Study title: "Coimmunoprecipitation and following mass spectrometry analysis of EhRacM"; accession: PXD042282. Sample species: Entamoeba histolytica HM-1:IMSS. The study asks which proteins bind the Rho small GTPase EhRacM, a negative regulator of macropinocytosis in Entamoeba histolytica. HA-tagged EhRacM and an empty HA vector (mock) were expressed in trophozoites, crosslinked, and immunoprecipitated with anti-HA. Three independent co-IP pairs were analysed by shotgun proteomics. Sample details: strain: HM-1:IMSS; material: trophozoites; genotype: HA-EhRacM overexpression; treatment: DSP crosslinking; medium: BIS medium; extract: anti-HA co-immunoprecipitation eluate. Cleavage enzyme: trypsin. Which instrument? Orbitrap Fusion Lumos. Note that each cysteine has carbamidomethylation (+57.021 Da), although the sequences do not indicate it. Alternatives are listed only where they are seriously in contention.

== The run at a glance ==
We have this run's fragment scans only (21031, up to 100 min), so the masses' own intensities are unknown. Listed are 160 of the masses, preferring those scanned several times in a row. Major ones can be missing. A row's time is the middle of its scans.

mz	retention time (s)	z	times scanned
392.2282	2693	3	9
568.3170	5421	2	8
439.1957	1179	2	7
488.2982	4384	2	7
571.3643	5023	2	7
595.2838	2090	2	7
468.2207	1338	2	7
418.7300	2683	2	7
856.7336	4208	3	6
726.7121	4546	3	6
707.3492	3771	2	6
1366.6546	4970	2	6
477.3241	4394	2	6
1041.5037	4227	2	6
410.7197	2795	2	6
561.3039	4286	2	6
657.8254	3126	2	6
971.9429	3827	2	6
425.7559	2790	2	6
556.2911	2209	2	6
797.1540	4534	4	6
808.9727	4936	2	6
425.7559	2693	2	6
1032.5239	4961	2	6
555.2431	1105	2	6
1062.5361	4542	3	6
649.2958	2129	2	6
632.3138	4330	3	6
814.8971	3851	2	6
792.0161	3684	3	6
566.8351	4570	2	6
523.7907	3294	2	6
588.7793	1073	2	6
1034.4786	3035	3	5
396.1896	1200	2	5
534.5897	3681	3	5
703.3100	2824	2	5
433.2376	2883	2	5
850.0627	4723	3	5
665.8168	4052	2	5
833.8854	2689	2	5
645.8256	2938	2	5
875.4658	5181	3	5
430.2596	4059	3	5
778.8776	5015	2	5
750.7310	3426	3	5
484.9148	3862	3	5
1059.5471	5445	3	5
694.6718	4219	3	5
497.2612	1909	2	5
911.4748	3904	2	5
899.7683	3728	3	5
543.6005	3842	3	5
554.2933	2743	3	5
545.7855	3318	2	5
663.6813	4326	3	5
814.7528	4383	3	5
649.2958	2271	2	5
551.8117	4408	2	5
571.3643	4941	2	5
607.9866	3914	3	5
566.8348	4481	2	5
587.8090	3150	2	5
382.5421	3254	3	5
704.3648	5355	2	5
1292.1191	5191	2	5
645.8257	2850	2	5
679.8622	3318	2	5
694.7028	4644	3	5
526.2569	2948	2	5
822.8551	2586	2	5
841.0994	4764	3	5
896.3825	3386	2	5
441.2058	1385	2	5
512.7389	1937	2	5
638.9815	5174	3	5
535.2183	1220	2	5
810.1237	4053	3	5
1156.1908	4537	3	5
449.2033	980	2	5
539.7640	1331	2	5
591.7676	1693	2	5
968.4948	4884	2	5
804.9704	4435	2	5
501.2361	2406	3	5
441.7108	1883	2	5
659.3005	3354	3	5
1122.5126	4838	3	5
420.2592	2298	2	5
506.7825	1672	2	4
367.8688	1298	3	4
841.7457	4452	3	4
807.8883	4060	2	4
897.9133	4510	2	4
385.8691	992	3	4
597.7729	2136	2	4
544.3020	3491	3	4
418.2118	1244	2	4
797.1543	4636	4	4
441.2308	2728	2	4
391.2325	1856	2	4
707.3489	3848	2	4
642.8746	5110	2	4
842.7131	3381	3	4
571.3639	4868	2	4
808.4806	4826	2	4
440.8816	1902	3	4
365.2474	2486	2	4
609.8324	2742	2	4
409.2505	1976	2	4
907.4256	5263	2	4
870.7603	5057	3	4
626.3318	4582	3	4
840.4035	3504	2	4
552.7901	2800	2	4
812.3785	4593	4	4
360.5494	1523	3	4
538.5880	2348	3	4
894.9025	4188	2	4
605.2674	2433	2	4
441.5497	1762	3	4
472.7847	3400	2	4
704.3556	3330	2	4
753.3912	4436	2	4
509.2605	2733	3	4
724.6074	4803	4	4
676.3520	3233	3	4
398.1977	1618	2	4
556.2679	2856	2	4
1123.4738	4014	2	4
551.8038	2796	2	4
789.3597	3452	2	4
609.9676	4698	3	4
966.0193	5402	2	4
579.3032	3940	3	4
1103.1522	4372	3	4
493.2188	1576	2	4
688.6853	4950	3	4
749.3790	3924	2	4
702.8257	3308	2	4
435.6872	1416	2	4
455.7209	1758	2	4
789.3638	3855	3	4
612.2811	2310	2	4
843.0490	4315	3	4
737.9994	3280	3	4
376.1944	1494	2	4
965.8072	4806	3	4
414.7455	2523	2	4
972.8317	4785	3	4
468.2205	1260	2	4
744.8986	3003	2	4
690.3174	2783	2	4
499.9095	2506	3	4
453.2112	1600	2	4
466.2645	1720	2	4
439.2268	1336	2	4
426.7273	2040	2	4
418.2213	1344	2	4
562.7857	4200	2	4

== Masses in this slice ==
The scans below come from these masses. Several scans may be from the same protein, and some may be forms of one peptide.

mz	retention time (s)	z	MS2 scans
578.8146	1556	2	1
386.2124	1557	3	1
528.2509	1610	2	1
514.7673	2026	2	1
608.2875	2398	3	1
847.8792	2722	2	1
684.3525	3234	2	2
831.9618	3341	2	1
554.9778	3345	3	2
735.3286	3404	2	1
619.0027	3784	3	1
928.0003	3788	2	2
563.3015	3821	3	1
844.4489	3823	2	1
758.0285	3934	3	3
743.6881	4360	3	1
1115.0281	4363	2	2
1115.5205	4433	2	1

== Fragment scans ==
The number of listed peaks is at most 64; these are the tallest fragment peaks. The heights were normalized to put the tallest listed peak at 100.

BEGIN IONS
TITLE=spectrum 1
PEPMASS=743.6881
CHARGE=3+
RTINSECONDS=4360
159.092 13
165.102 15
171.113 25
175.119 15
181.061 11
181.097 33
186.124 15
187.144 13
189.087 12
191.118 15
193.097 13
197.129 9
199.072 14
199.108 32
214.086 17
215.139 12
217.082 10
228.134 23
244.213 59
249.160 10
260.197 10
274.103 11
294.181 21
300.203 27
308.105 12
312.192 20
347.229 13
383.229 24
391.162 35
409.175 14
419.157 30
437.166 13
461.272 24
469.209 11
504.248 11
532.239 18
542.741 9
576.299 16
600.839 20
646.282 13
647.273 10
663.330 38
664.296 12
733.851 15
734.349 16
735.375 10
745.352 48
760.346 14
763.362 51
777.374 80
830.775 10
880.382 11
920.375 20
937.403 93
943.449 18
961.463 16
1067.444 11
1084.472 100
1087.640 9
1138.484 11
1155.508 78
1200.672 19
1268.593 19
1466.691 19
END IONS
Sequence: ESGYINVPTIAFCNSDNSLK - confident, 99%
From: Small ribosomal subunit protein uS2 (EHI_081410, C4M5A0)
Peak assignments:
int(PT-CO) 171.113
int(PT-H2O) 181.097
int(TI-CO) 187.144
a2 189.087
int(VP) 197.129
b2-H2O 199.072
int(PT) 199.108
int(TI) 215.139
b2 217.082
int(IN) 228.134
y2 260.197
b3 274.103
int(PTI-H2O) 294.181
int(FC) 308.105
int(PTI) 312.192
y3 347.229
int(PTIA) 383.229
a4 409.175
b4-H2O 419.157
b4 437.166
y4 461.272
y8++ 469.209
b5-H2O 532.239
y9++ 542.741
y5 576.299
b6-H2O 646.282
b6-NH3 647.273
y6 663.330
b6 664.296
y13++ 733.851
y13++ isotope 734.349
b7-H2O 745.352
y7-NH3 760.346
b7 763.362
y7 777.374
y8-NH3 920.375
y8 937.403
b9-H2O 943.449
b9 961.463
y9-NH3 1067.444
y9 1084.472
y10-NH3 1138.484
y10 1155.508
y11 1268.593
y13 1466.691

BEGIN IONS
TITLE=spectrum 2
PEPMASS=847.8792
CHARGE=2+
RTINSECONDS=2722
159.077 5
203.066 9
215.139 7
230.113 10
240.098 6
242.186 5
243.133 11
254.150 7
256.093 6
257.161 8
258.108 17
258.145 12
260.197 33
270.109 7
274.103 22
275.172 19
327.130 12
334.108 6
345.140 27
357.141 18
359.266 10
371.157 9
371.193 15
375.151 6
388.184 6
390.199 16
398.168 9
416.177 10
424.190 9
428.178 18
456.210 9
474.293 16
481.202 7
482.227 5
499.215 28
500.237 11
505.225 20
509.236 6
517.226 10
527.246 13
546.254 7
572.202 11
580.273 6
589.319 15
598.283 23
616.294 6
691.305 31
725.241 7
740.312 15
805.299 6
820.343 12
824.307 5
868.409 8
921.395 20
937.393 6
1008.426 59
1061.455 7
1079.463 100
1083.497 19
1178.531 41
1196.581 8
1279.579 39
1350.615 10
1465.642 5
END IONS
Sequence: AASDATVASTEWDDQK - confident, 99%
From: Small ribosomal subunit protein uS2 (EHI_081410, C4M5A0)
Peak assignments:
int(AS) 159.077
int(SD) 203.066
b3 230.113
int(ASD-H2O) 256.093
y2-H2O 257.161
y2-NH3 258.145
int(ASD) 274.103
y2 275.172
b4-H2O 327.130
b4 345.140
int(SDAT) 375.151
a5 388.184
y3 390.199
b5-H2O 398.168
b5 416.177
b6-H2O 499.215
y4 505.225
b6 517.226
b7-H2O 598.283
b7 616.294
y5 691.305
y6 820.343
y7 921.395
y8 1008.426
y9-H2O 1061.455
y9 1079.463
y10 1178.531
y11 1279.579
y12 1350.615
y13 1465.642

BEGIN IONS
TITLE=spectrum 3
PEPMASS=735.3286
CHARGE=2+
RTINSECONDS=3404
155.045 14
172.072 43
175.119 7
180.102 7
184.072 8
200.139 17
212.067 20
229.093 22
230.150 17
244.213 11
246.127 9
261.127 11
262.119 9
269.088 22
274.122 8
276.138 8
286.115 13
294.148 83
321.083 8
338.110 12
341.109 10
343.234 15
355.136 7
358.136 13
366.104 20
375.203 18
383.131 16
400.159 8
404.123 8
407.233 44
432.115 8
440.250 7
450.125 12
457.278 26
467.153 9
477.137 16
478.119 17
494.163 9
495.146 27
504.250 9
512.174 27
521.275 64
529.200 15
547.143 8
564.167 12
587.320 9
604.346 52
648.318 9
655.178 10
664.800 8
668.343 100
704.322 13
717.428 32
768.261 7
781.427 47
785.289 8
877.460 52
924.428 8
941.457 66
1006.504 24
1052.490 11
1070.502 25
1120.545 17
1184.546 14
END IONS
Sequence: GNNNECIFNLM[Oxidation]K - confident, 99%
From: Small ribosomal subunit protein uS2 (EHI_081410, C4M5A0)
Peak assignments:
b2-NH3 155.045
b2 172.072
int(NN) 229.093
y2-CH4SO 230.150
int(CI-CO) 246.127
int(LM[Oxidation]) 261.127
int(FN) 262.119
b3-NH3 269.088
int(CI) 274.122
y2-H2O 276.138
b3 286.115
y2 294.148
y3-CH4SO 343.234
int(NNE) 358.136
int(IFN) 375.203
b4-NH3 383.131
b4 400.159
int(NEC) 404.123
y3 407.233
y4-CH4SO 457.278
y4-NH3 504.250
b5-NH3 512.174
y4 521.275
b5 529.200
y5-CH4SO 604.346
y5 668.343
y6-CH4SO 717.428
y6 781.427
b7-NH3 785.289
y7-CH4SO 877.460
y7-NH3 924.428
y7 941.457
y8-CH4SO 1006.504
y8-H2O 1052.490
y8 1070.502
y9-CH4SO 1120.545
y9 1184.546

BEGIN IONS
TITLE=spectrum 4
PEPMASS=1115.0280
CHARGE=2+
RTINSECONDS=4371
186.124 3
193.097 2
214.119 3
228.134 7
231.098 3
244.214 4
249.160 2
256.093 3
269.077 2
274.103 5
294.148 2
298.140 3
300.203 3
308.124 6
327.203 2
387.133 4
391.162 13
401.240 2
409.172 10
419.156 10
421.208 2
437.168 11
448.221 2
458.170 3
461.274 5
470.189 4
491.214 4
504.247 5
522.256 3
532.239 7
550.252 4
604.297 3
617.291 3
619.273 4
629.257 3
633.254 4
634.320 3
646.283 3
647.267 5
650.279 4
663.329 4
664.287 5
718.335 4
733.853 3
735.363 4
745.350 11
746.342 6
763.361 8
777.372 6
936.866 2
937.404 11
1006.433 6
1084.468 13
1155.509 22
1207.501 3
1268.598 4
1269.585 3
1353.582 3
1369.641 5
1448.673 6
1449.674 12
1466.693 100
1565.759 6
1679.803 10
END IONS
The same neutral mass as scan 1, at another charge and at about the same time. The peaks in common include that scan's y6, y7, y8, y9, y10, y11, y13 and y13++.
Sequence: ESGYINVPTIAFCNSDNSLK - confident, 99%
From: Small ribosomal subunit protein uS2 (EHI_081410, C4M5A0)
Peak assignments:
int(NV-CO) 186.124
int(NV) 214.119
int(IN) 228.134
b3-H2O 256.093
b3 274.103
int(SGY) 308.124
int(INV) 327.203
a4 409.172
b4-H2O 419.156
int(SGYI) 421.208
b4 437.168
int(GYIN) 448.221
y4 461.274
a5 522.256
b5-H2O 532.239
b5 550.252
b6-H2O 646.283
b6-NH3 647.267
y6 663.329
b6 664.287
y13++ 733.853
a7 735.363
b7-H2O 745.350
b7-NH3 746.342
b7 763.361
y7 777.372
y8 937.404
y9 1084.468
y10 1155.509
y11 1268.598
y12 1369.641
y13-H2O 1448.673
y13-NH3 1449.674
y13 1466.693
y14 1565.759
y15 1679.803

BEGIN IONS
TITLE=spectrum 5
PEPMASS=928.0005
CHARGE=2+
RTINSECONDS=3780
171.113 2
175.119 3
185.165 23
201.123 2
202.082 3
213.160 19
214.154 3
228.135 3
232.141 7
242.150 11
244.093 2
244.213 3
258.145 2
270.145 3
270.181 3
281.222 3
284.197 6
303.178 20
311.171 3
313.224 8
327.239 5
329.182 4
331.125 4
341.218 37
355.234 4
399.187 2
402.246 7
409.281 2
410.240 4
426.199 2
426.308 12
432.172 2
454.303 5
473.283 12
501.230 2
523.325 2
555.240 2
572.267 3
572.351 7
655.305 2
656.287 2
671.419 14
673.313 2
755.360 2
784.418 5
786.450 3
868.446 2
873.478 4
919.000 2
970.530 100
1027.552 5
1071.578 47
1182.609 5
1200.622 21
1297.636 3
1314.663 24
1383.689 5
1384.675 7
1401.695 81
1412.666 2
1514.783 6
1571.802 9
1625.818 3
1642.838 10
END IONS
Sequence: VIAGISNETPSDVVAVAGR - confident, 99%
From: Small ribosomal subunit protein uS2 (EHI_081410, C4M5A0)
Peak assignments:
int(GI) 171.113
y1 175.119
a2 185.165
int(IS) 201.123
int(SN) 202.082
b2 213.160
int(VAG) 228.135
y2 232.141
int(IAG) 242.150
int(NE) 244.093
int(GIS) 258.145
int(VVA) 270.181
b3 284.197
y3 303.178
a4 313.224
int(AGIS) 329.182
int(SNE) 331.125
b4 341.218
int(IAGI) 355.234
int(PSDV) 399.187
y4 402.246
a5 426.308
int(SNET) 432.172
b5 454.303
y5 473.283
b6-H2O 523.325
y6 572.351
y7 671.419
b8 784.418
y8 786.450
b9-NH3 868.446
y9 873.478
parent-H2O++ 919.000
y10 970.530
y11 1071.578
y12-H2O 1182.609
y12 1200.622
y13-NH3 1297.636
y13 1314.663
y14-H2O 1383.689
y14-NH3 1384.675
y14 1401.695
y15 1514.783
y16 1571.802
y17-NH3 1625.818
y17 1642.838

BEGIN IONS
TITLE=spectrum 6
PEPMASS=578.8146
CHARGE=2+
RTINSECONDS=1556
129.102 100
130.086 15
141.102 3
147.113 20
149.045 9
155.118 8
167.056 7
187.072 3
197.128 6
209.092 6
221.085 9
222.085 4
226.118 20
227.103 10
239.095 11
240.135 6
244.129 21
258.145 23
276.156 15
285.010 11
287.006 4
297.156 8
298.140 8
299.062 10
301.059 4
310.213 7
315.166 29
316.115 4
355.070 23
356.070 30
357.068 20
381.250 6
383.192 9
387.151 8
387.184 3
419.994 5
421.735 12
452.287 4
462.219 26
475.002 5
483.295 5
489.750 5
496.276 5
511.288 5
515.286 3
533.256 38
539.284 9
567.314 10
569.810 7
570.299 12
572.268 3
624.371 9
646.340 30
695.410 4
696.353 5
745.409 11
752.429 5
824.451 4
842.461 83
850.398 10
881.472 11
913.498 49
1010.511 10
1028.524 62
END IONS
Sequence: KDAPVIAGEEK - confident, 99%
From: Small ribosomal subunit protein uS2 (EHI_081410, C4M5A0)
Peak assignments:
y1-H2O 129.102
y1-NH3 130.086
y1 147.113
int(DA) 187.072
int(PV) 197.128
b2-H2O 226.118
b2-NH3 227.103
b2 244.129
y2-H2O 258.145
y2 276.156
b3-H2O 297.156
b3-NH3 298.140
int(PVI) 310.213
b3 315.166
int(GEE) 316.115
int(APVI) 381.250
int(DAPV) 383.192
int(AGEE) 387.151
y3-H2O 387.184
y8++ 421.735
y4 462.219
a5 483.295
b5 511.288
y5 533.256
int(PVIAGE) 567.314
parent-H2O++ 569.810
parent-NH3++ 570.299
b6 624.371
y6 646.340
b7 695.410
y7 745.409
b8 752.429
y8-H2O 824.451
y8 842.461
b9 881.472
y9 913.498
b10 1010.511
y10 1028.524

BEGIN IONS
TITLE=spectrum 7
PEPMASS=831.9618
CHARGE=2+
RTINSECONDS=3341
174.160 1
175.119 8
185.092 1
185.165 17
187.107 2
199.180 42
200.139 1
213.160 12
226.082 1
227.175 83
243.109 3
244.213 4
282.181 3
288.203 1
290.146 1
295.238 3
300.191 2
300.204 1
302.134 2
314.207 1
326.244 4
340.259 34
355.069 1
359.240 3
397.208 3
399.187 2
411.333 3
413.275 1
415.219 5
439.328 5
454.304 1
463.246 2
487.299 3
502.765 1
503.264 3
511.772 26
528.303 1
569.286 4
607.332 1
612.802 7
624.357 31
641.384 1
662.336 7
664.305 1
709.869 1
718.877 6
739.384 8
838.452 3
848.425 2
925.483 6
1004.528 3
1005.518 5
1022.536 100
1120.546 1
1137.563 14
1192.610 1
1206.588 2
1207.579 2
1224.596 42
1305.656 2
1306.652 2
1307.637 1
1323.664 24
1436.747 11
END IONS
Sequence: LIIVSDPSVDHQALR - confident, 99%
From: Small ribosomal subunit protein uS2 (EHI_081410, C4M5A0)
Peak assignments:
y1 175.119
int(PS) 185.092
int(IV-CO) 185.165
int(VS) 187.107
a2 199.180
int(IV) 213.160
b2 227.175
int(IVS-H2O) 282.181
y2 288.203
int(IVS) 300.191
int(VSD) 302.134
int(IIV) 326.244
b3 340.259
y3 359.240
int(VSDP) 399.187
a4 411.333
int(IIVS) 413.275
int(IVSD) 415.219
b4 439.328
y8++ 463.246
y4 487.299
y9-H2O++ 502.765
y9-NH3++ 503.264
y9++ 511.772
y10++ 569.286
y5-NH3 607.332
y11++ 612.802
y5 624.357
b6 641.384
y12++ 662.336
int(PSVDHQ) 664.305
y13-H2O++ 709.869
y13++ 718.877
y6 739.384
y7 838.452
y8 925.483
y9-H2O 1004.528
y9-NH3 1005.518
y9 1022.536
y10-NH3 1120.546
y10 1137.563
y11-H2O 1206.588
y11-NH3 1207.579
y11 1224.596
y12-H2O 1305.656
y12-H2O isotope 1306.652
y12 1323.664
y13 1436.747

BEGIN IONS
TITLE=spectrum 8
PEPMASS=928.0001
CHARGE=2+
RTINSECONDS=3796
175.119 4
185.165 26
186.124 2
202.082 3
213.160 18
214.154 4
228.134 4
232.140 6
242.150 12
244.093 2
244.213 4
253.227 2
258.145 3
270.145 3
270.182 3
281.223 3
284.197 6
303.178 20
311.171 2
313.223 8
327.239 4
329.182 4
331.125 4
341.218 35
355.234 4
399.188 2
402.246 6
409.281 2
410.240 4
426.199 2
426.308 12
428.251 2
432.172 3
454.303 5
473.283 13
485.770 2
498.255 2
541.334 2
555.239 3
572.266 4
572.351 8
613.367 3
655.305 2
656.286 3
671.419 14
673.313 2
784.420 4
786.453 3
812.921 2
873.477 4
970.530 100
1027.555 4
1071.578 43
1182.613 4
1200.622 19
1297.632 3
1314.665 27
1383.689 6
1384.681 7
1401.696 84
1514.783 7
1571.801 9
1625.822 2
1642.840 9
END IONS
Same precursor as scan 5 and at about the same time. Recurring here: scan 5's y10, y11, y12, y13, y14, y15, y16 and y17.
Sequence: VIAGISNETPSDVVAVAGR - confident, 99%
From: Small ribosomal subunit protein uS2 (EHI_081410, C4M5A0)
Peak assignments:
y1 175.119
a2 185.165
int(SN) 202.082
b2 213.160
int(VAG) 228.134
y2 232.140
int(IAG) 242.150
int(NE) 244.093
int(GIS) 258.145
int(VVA) 270.182
b3 284.197
y3 303.178
a4 313.223
int(AGIS) 329.182
int(SNE) 331.125
b4 341.218
int(IAGI) 355.234
int(PSDV) 399.188
y4 402.246
a5 426.308
int(SNET) 432.172
b5 454.303
y5 473.283
y10++ 485.770
int(PSDVV) 498.255
b6 541.334
y6 572.351
y7 671.419
b8 784.420
y8 786.453
y17-H2O++ 812.921
y9 873.477
y10 970.530
y11 1071.578
y12-H2O 1182.613
y12 1200.622
y13-NH3 1297.632
y13 1314.665
y14-H2O 1383.689
y14-NH3 1384.681
y14 1401.696
y15 1514.783
y16 1571.801
y17-NH3 1625.822
y17 1642.840

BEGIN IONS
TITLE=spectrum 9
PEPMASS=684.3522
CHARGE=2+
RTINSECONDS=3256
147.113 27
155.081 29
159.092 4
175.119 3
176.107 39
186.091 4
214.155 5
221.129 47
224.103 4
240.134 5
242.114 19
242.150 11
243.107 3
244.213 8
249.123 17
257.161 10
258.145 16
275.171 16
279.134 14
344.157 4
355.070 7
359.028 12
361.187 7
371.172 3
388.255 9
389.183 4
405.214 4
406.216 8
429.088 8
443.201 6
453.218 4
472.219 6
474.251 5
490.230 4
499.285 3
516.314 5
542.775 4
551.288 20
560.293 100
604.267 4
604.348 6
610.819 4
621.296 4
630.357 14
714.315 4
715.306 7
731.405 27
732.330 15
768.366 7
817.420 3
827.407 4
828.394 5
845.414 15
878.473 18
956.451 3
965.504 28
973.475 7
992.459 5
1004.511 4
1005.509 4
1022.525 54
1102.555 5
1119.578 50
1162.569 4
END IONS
Sequence: FTPGSFTNQIQK - confident, 99%
From: Small ribosomal subunit protein uS2 (EHI_081410, C4M5A0)
Peak assignments:
y1 147.113
int(PG) 155.081
int(QI-CO) 214.155
a2 221.129
int(PGS-H2O) 224.103
int(PGS) 242.114
int(QI) 242.150
int(NQ) 243.107
b2 249.123
y2-H2O 257.161
y2-NH3 258.145
y2 275.171
int(TNQ) 344.157
y3 388.255
int(PGSF) 389.183
b5-H2O 472.219
y8-H2O++ 474.251
b5 490.230
y4-NH3 499.285
y4 516.314
y10-H2O++ 551.288
y10++ 560.293
y11++ 610.819
y5 630.357
y6 731.405
y7 878.473
y8 965.504
y9-H2O 1004.511
y9-NH3 1005.509
y9 1022.525
y10-NH3 1102.555
y10 1119.578

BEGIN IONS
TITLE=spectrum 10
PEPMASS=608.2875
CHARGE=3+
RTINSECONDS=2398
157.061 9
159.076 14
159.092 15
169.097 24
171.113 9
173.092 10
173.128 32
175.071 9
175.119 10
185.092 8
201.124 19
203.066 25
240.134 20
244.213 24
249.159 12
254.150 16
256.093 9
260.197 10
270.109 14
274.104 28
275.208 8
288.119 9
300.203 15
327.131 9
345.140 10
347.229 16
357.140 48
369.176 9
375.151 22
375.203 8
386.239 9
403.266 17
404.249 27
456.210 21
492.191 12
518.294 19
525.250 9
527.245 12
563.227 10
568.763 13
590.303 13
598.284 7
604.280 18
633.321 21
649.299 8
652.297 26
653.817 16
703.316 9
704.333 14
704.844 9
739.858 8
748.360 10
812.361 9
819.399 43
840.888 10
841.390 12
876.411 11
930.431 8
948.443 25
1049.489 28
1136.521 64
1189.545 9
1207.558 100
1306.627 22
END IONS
Against scan 2, the neutral mass is about 128.10 Da heavier. The peaks in common include that scan's b4. Moved by the same mass: that scan's y2 to 403.266 (y3 here), y3 to 518.294 (y4 here), y4 to 633.321 (y5 here), y5 to 819.399 (y6 here), y6 to 948.443 (y7 here).
Sequence: AASDATVASTEWDDQKK - confident, 99%
From: Small ribosomal subunit protein uS2 (EHI_081410, C4M5A0)
Peak assignments:
int(AS) 159.076
W immonium 159.092
int(VA) 171.113
int(AT) 173.092
int(TV-CO) 173.128
int(SD-CO) 175.071
int(TV) 201.124
int(SD) 203.066
int(ASD-H2O) 256.093
int(DAT-H2O) 270.109
int(ASD) 274.104
y2 275.208
int(DAT) 288.119
b4-H2O 327.131
b4 345.140
int(SDAT) 375.151
y3-NH3 386.239
y3 403.266
y4 518.294
y8++ 525.250
y9++ 568.763
b7-H2O 598.284
y10++ 604.280
y5 633.321
y11++ 653.817
y13++ 739.858
y6 819.399
y15++ 840.888
y15++ isotope 841.390
y16++ 876.411
y7-H2O 930.431
y7 948.443
y8 1049.489
y9 1136.521
y10-H2O 1189.545
y10 1207.558
y11 1306.627

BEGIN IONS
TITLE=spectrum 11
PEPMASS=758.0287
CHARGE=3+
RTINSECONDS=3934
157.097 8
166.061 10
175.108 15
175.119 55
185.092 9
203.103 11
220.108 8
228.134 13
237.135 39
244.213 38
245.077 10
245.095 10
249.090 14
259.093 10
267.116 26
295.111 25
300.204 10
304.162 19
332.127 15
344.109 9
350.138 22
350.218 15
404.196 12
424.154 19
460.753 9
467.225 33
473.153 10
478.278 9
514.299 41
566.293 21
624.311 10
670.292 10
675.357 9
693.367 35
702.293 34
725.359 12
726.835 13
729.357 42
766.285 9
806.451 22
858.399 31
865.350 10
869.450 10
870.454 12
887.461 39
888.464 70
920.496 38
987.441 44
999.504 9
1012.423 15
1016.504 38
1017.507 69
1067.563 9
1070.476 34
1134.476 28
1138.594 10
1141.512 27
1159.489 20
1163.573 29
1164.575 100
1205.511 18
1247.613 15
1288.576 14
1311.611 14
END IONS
Sequence: VHIGATNLNFAM[Oxidation]EEYVYER - confident, 99%
From: Small ribosomal subunit protein uS2 (EHI_081410, C4M5A0)
Peak assignments:
y1 175.119
b2 237.135
y2 304.162
b3 350.218
b9++ 460.753
y3 467.225
b5 478.278
y4 566.293
b7-H2O 675.357
b7 693.367
y5 729.357
b8 806.451
y6 858.399
b9 920.496
y7 987.441
b10 1067.563
y8-CH4SO 1070.476
y8 1134.476
b11 1138.594
y9-CH4SO 1141.512
y9 1205.511
y10-CH4SO 1288.576
Likely co-fragmented peptide: TTM[Oxidation]FEEPFPIER, 2+, precursor 756.85. Ions: b2 203.103, b3 350.138, y4 514.299, y7 887.461, y8 1016.504, y9 1163.573

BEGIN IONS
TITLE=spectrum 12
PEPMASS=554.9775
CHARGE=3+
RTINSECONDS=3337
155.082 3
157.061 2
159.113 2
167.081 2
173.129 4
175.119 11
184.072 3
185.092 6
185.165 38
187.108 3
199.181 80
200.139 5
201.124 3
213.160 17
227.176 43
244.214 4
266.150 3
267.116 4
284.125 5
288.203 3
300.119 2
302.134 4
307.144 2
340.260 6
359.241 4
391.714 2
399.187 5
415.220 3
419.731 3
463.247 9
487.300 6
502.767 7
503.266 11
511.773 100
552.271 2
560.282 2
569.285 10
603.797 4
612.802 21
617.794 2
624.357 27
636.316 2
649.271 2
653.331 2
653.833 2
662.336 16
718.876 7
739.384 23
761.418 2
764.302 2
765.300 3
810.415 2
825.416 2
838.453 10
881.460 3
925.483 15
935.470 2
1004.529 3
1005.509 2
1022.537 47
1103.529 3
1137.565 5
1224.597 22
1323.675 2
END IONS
Same neutral mass as scan 7, in a different charge state and at about the same time. The peaks in common include that scan's y9++, y10, y10++, y11, y11++, y12, y12++ and y13++.
Sequence: LIIVSDPSVDHQALR - confident, 99%
From: Small ribosomal subunit protein uS2 (EHI_081410, C4M5A0)
Peak assignments:
int(VS-CO) 159.113
int(PS-H2O) 167.081
y1 175.119
int(PS) 185.092
int(IV-CO) 185.165
int(VS) 187.108
a2 199.181
int(IV) 213.160
b2 227.176
int(VSD-H2O) 284.125
y2 288.203
int(SDP) 300.119
int(VSD) 302.134
b3 340.260
y3 359.241
int(VSDP) 399.187
int(IVSD) 415.220
y7++ 419.731
y8++ 463.247
y4 487.300
y9-H2O++ 502.767
y9++ 511.773
y10-H2O++ 560.282
y10++ 569.285
y11-H2O++ 603.797
y11++ 612.802
y5 624.357
y12-H2O++ 653.331
y12-H2O++ isotope 653.833
y12++ 662.336
y13++ 718.876
y6 739.384
y7 838.453
y8 925.483
y9-H2O 1004.529
y9-NH3 1005.509
y9 1022.537
y10 1137.565
y11 1224.597
y12 1323.675

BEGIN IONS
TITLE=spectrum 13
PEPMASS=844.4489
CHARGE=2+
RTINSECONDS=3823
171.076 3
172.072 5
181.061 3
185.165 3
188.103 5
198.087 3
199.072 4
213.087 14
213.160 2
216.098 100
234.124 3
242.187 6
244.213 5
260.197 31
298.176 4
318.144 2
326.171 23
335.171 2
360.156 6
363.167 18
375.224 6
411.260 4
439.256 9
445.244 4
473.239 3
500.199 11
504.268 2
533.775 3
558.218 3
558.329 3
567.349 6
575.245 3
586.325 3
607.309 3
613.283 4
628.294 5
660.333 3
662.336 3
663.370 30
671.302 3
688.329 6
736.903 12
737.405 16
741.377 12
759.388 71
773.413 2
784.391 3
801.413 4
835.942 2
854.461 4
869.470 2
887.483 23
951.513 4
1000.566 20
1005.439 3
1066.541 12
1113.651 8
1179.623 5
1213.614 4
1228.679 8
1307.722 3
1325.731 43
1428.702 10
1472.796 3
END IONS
Sequence: TNFPDILKPSAEDIK - confident, 99%
From: Small ribosomal subunit protein uS2 (EHI_081410, C4M5A0)
Peak assignments:
a2 188.103
b2-H2O 198.087
b2-NH3 199.072
int(PD) 213.087
b2 216.098
y2-H2O 242.187
y2 260.197
int(PDI) 326.171
a3 335.171
int(FPD) 360.156
b3 363.167
y3 375.224
int(PDIL) 439.256
int(FPDI) 473.239
int(PSAED) 500.199
y4 504.268
b5-NH3 558.218
int(PDILK) 567.349
b5 575.245
int(PSAEDI) 613.283
a6 660.333
y6 662.336
y12++ 663.370
b6-NH3 671.302
b6 688.329
y13++ 736.903
y13++ isotope 737.405
y7-H2O 741.377
y7 759.388
b7-NH3 784.391
b7 801.413
parent-NH3++ 835.942
y8-H2O 869.470
y8 887.483
y9 1000.566
y10 1113.651
y11 1228.679
y12-H2O 1307.722
y12 1325.731
b13 1428.702
y13 1472.796

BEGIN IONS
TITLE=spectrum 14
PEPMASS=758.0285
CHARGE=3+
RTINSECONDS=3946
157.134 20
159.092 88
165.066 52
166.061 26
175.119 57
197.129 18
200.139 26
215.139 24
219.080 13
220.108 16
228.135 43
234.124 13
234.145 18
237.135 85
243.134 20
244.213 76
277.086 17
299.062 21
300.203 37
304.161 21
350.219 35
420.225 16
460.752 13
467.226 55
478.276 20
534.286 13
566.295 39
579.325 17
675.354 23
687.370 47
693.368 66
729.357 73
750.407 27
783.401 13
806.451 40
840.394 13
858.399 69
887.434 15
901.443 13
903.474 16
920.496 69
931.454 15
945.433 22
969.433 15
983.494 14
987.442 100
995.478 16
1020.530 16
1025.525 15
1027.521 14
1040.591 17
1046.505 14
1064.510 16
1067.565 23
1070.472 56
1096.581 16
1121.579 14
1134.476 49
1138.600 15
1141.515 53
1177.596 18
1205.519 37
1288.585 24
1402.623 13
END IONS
Same precursor as scan 11 and at about the same time. Recurring here: that scan's y2, y3, y4, y5, y6, y7, y8 and y9.
Sequence: VHIGATNLNFAM[Oxidation]EEYVYER - confident, 99%
From: Small ribosomal subunit protein uS2 (EHI_081410, C4M5A0)
Peak assignments:
y1 175.119
int(NL-CO) 200.139
int(AM[Oxidation]) 219.080
int(NL) 228.135
b2 237.135
int(M[Oxidation]E) 277.086
y2 304.161
b3 350.219
b9++ 460.752
y3 467.226
b5 478.276
b10++ 534.286
y4 566.295
b6 579.325
b7-H2O 675.354
b7 693.368
y5 729.357
b8 806.451
y6-H2O 840.394
y6 858.399
b9-NH3 903.474
b9 920.496
y7-H2O 969.433
y7 987.442
b10 1067.565
y8-CH4SO 1070.472
b11-NH3 1121.579
y8 1134.476
b11 1138.600
y9-CH4SO 1141.515
y9 1205.519
y10-CH4SO 1288.585
y11-CH4SO 1402.623

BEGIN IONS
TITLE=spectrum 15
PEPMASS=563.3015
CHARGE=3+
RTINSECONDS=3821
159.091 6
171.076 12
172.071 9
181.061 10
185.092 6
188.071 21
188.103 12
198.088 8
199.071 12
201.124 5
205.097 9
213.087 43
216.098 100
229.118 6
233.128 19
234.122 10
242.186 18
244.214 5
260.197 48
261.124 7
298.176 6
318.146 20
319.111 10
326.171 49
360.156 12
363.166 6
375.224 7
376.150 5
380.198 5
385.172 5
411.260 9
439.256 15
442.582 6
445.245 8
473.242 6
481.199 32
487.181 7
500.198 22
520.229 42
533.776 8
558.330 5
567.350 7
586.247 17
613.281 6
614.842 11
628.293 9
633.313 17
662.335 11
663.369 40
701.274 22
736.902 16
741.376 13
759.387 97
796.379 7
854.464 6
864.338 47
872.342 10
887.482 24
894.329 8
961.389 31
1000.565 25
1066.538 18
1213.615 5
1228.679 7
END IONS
The same neutral mass as scan 13, at another charge and at about the same time. Shared peaks include that scan's y3, y6, y7, y8, y9, y11, y12++ and y13++.
Sequence: TNFPDILKPSAEDIK - confident, 99%
From: Small ribosomal subunit protein uS2 (EHI_081410, C4M5A0)
Peak assignments:
int(PS) 185.092
a2 188.103
b2-H2O 198.088
b2-NH3 199.071
int(DI-CO) 201.124
int(PD) 213.087
b2 216.098
int(DI) 229.118
y2-H2O 242.186
y2 260.197
int(PDI) 326.171
int(FPD) 360.156
b3 363.166
y3 375.224
y7++ 380.198
int(PSAE) 385.172
int(PDIL) 439.256
y12+++ 442.582
int(FPDI) 473.242
int(PSAED) 500.198
int(PDILK) 567.350
int(PSAEDI) 613.281
y11++ 614.842
y6 662.335
y12++ 663.369
y13++ 736.902
y7-H2O 741.376
y7 759.387
y8 887.482
y9 1000.565
y11 1228.679

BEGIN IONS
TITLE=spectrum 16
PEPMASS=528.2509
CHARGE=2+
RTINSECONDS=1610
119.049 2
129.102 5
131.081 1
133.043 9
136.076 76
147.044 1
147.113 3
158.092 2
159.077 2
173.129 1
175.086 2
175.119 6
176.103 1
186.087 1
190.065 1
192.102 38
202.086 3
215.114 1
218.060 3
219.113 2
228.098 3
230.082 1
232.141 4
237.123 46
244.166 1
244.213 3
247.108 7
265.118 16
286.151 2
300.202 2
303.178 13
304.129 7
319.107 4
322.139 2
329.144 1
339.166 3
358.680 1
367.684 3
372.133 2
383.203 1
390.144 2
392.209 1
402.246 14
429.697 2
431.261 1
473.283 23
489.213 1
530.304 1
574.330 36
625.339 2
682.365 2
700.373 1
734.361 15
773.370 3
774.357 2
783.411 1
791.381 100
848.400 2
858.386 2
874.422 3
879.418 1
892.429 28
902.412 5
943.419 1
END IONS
Sequence: YTGCTAVAGR - confident, 99%
From: Small ribosomal subunit protein uS2 (EHI_081410, C4M5A0)
Peak assignments:
int(TG-CO) 131.081
C(cam) immonium 133.043
Y immonium 136.076
y1-NH3 158.092
int(TG) 159.077
y1 175.119
int(GC-CO) 190.065
y2-NH3 215.114
int(GC) 218.060
y2 232.141
a2 237.123
b2-H2O 247.108
b2 265.118
y3-NH3 286.151
y3 303.178
b3-H2O 304.129
int(TGC) 319.107
b3 322.139
y7-H2O++ 358.680
y7++ 367.684
int(GCTA) 390.144
y4 402.246
y5 473.283
y6 574.330
y7 734.361
y8-H2O 773.370
y8-NH3 774.357
y8 791.381
y9-H2O 874.422
y9 892.429

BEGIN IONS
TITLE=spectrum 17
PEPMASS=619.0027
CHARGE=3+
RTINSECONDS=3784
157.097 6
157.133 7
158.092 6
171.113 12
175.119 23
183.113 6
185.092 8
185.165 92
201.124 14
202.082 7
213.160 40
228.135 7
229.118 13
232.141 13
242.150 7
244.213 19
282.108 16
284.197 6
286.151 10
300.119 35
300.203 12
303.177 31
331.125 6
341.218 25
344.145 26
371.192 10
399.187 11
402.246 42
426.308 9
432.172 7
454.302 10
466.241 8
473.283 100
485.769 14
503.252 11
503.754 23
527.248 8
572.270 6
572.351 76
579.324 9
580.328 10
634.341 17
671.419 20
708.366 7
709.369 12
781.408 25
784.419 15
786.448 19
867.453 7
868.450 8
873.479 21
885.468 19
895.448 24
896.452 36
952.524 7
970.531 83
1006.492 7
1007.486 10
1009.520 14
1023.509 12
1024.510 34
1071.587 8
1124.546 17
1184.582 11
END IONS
Same neutral mass as scan 5, at another charge and at about the same time. Shared peaks include scan 5's y4, y5, y6, y7, y8, y9, y10 and y11.
Sequence: VIAGISNETPSDVVAVAGR - confident, 99%
From: Small ribosomal subunit protein uS2 (EHI_081410, C4M5A0)
Peak assignments:
int(PS-CO) 157.097
y1-NH3 158.092
int(GI) 171.113
y1 175.119
int(IS-H2O) 183.113
int(PS) 185.092
a2 185.165
int(IS) 201.124
int(SN) 202.082
b2 213.160
int(VAG) 228.135
y2 232.141
int(IAG) 242.150
int(PSD-H2O) 282.108
b3 284.197
y3-NH3 286.151
int(PSD) 300.119
y3 303.177
int(SNE) 331.125
b4 341.218
int(PSDV) 399.187
y4 402.246
a5 426.308
int(SNET) 432.172
b5 454.302
y5 473.283
y10++ 485.769
y6 572.351
y7 671.419
b8 784.419
y8 786.448
b9-H2O 867.453
b9-H2O isotope 868.450
y9 873.479
b9 885.468
y10-H2O 952.524
y10 970.531
y11 1071.587
b12 1184.582

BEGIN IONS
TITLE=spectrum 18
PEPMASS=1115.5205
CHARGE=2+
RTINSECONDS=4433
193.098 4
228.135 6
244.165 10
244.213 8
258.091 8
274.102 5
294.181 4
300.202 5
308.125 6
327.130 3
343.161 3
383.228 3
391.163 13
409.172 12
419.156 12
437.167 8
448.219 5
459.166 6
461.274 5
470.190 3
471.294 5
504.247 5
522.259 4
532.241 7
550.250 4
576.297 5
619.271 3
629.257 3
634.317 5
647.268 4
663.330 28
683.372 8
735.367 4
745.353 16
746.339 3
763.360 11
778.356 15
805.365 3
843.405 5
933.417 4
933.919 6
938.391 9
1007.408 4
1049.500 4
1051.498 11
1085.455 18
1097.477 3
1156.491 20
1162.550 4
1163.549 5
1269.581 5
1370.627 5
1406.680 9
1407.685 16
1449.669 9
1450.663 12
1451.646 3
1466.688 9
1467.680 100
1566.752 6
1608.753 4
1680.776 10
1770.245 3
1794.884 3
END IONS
Compared with scan 1, this peptide measures about 0.98 Da heavier. Recurring here: that scan's b3, b4, b7, y4, y5 and y6. Moved by the same mass: that scan's y7 to 778.356, y8 to 938.391, y9 to 1085.455, y10 to 1156.491, y11 to 1269.581.
Sequence: ESGYINVPTIAFCN[Deamidated]SDNSLK - confident, 99%
From: Small ribosomal subunit protein uS2 (EHI_081410, C4M5A0)
Peak assignments:
int(IN) 228.135
b3 274.102
int(SGY) 308.125
int(PTIA) 383.228
a4 409.172
b4-H2O 419.156
b4 437.167
int(GYIN) 448.219
y4 461.274
a5 522.259
b5-H2O 532.241
b5 550.250
y5 576.297
b6-NH3 647.268
y6 663.330
a7 735.367
b7-H2O 745.353
b7-NH3 746.339
b7 763.360
y7 778.356
y8 938.391
y9 1085.455
y10 1156.491
y11 1269.581
y12 1370.627
y13-H2O 1449.669
y13-NH3 1450.663
y13 1467.680
y14 1566.752
y15 1680.776

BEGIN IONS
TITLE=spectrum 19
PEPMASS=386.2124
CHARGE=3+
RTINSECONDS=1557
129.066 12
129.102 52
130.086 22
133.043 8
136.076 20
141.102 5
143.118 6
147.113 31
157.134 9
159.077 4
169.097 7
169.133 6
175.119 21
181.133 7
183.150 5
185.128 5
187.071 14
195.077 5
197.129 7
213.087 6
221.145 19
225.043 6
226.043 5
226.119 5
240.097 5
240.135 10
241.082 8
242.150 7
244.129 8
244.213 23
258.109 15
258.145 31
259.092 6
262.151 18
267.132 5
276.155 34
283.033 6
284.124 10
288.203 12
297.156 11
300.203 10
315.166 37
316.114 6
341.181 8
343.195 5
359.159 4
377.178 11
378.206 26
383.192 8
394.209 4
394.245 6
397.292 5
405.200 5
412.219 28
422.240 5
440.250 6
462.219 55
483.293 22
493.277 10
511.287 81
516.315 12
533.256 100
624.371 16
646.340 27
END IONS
Same neutral mass as scan 6, in a different charge state and at about the same time. Shared peaks include scan 6's b3, b5, b6, y1, y2, y4, y5 and y6.
Sequence: KDAPVIAGEEK - confident, 99%
From: Small ribosomal subunit protein uS2 (EHI_081410, C4M5A0)
Peak assignments:
int(AG) 129.066
y1-H2O 129.102
y1-NH3 130.086
int(AP-CO) 141.102
y1 147.113
int(IA-CO) 157.134
int(DA-CO) 159.077
int(AP) 169.097
int(PV-CO) 169.133
int(IA) 185.128
int(DA) 187.071
int(PV) 197.129
b2-H2O 226.119
int(AGE-H2O) 240.097
int(EE-H2O) 241.082
int(IAG) 242.150
b2 244.129
int(AGE) 258.109
y2-H2O 258.145
int(EE) 259.092
y5++ 267.132
y2 276.155
int(DAP) 284.124
b3-H2O 297.156
b3 315.166
int(GEE) 316.114
int(DAPV) 383.192
b4-H2O 394.209
y3 405.200
b4 412.219
y4 462.219
a5 483.293
b5-H2O 493.277
b5 511.287
y5 533.256
b6 624.371
y6 646.340

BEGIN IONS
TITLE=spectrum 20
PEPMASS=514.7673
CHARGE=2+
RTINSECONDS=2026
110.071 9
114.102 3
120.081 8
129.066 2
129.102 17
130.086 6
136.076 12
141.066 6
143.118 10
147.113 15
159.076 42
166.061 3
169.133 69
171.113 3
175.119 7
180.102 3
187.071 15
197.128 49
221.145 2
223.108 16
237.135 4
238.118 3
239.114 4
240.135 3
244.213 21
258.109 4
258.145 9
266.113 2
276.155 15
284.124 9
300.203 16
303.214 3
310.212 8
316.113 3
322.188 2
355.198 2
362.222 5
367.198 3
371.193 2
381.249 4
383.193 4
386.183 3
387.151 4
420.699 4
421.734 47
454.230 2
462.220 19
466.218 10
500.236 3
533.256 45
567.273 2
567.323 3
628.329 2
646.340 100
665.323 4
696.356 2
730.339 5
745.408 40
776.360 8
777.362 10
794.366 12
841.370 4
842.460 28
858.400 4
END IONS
Against scan 6, this peptide measures about 128.09 Da lighter. Recurring here: scan 6's y1, y2, y4, y5, y6, y7, y8 and y8++. Moved by the same mass: that scan's b3 to 187.071 (b2 here), b5 to 383.193 (b4 here).
Sequence: DAPVIAGEEK - confident, 99%
From: Small ribosomal subunit protein uS2 (EHI_081410, C4M5A0)
Peak assignments:
int(AG) 129.066
y1-H2O 129.102
y1-NH3 130.086
y1 147.113
a2 159.076
int(PV-CO) 169.133
b2 187.071
int(PV) 197.128
int(AGE) 258.109
y2-H2O 258.145
b3-H2O 266.113
y2 276.155
b3 284.124
int(PVI) 310.212
int(GEE) 316.113
a4 355.198
int(IAGE) 371.193
int(APVI) 381.249
b4 383.193
int(AGEE) 387.151
y8++ 421.734
y4 462.220
y5 533.256
y6-H2O 628.329
y6 646.340
y7 745.408
y8 842.460
Likely co-fragmented peptide: AVQYAEGYK, 2+, precursor 514.76. Ions: b2 171.113, y3 367.198, y5 567.273, y6 730.339, y7 858.400

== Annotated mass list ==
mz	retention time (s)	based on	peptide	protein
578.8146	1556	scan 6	KDAPVIAGEEK	Small ribosomal subunit protein uS2 (C4M5A0)
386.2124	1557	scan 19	KDAPVIAGEEK	Small ribosomal subunit protein uS2 (C4M5A0)
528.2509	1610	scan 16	YTGCTAVAGR	Small ribosomal subunit protein uS2 (C4M5A0)
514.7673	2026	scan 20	DAPVIAGEEK	Small ribosomal subunit protein uS2 (C4M5A0)
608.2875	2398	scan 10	AASDATVASTEWDDQKK	Small ribosomal subunit protein uS2 (C4M5A0)
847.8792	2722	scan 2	AASDATVASTEWDDQK	Small ribosomal subunit protein uS2 (C4M5A0)
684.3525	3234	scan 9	FTPGSFTNQIQK	Small ribosomal subunit protein uS2 (C4M5A0)
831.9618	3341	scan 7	LIIVSDPSVDHQALR	Small ribosomal subunit protein uS2 (C4M5A0)
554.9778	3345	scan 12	LIIVSDPSVDHQALR	Small ribosomal subunit protein uS2 (C4M5A0)
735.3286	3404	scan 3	GNNNECIFNLM[Oxidation]K	Small ribosomal subunit protein uS2 (C4M5A0)
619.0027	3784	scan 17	VIAGISNETPSDVVAVAGR	Small ribosomal subunit protein uS2 (C4M5A0)
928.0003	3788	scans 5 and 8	VIAGISNETPSDVVAVAGR	Small ribosomal subunit protein uS2 (C4M5A0)
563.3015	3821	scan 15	TNFPDILKPSAEDIK	Small ribosomal subunit protein uS2 (C4M5A0)
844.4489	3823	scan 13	TNFPDILKPSAEDIK	Small ribosomal subunit protein uS2 (C4M5A0)
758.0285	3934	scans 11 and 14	VHIGATNLNFAM[Oxidation]EEYVYER	Small ribosomal subunit protein uS2 (C4M5A0)
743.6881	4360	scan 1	ESGYINVPTIAFCNSDNSLK	Small ribosomal subunit protein uS2 (C4M5A0)
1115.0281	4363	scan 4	ESGYINVPTIAFCNSDNSLK	Small ribosomal subunit protein uS2 (C4M5A0)
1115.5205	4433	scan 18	ESGYINVPTIAFCN[Deamidated]SDNSLK	Small ribosomal subunit protein uS2 (C4M5A0)

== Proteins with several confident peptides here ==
- Scans 1, 2, 3, 4, 5, 6, 7, 8, 9, 10, 11, 12, 13, 14, 15, 16, 17, 18, 19 and 20: 12 peptides of Small ribosomal subunit protein uS2 (EHI_081410, C4M5A0). These scans cover residues 7-21, 28-58, 69-87, 100-121, 128-162, 218-228 and 237-253 of its 254 residues.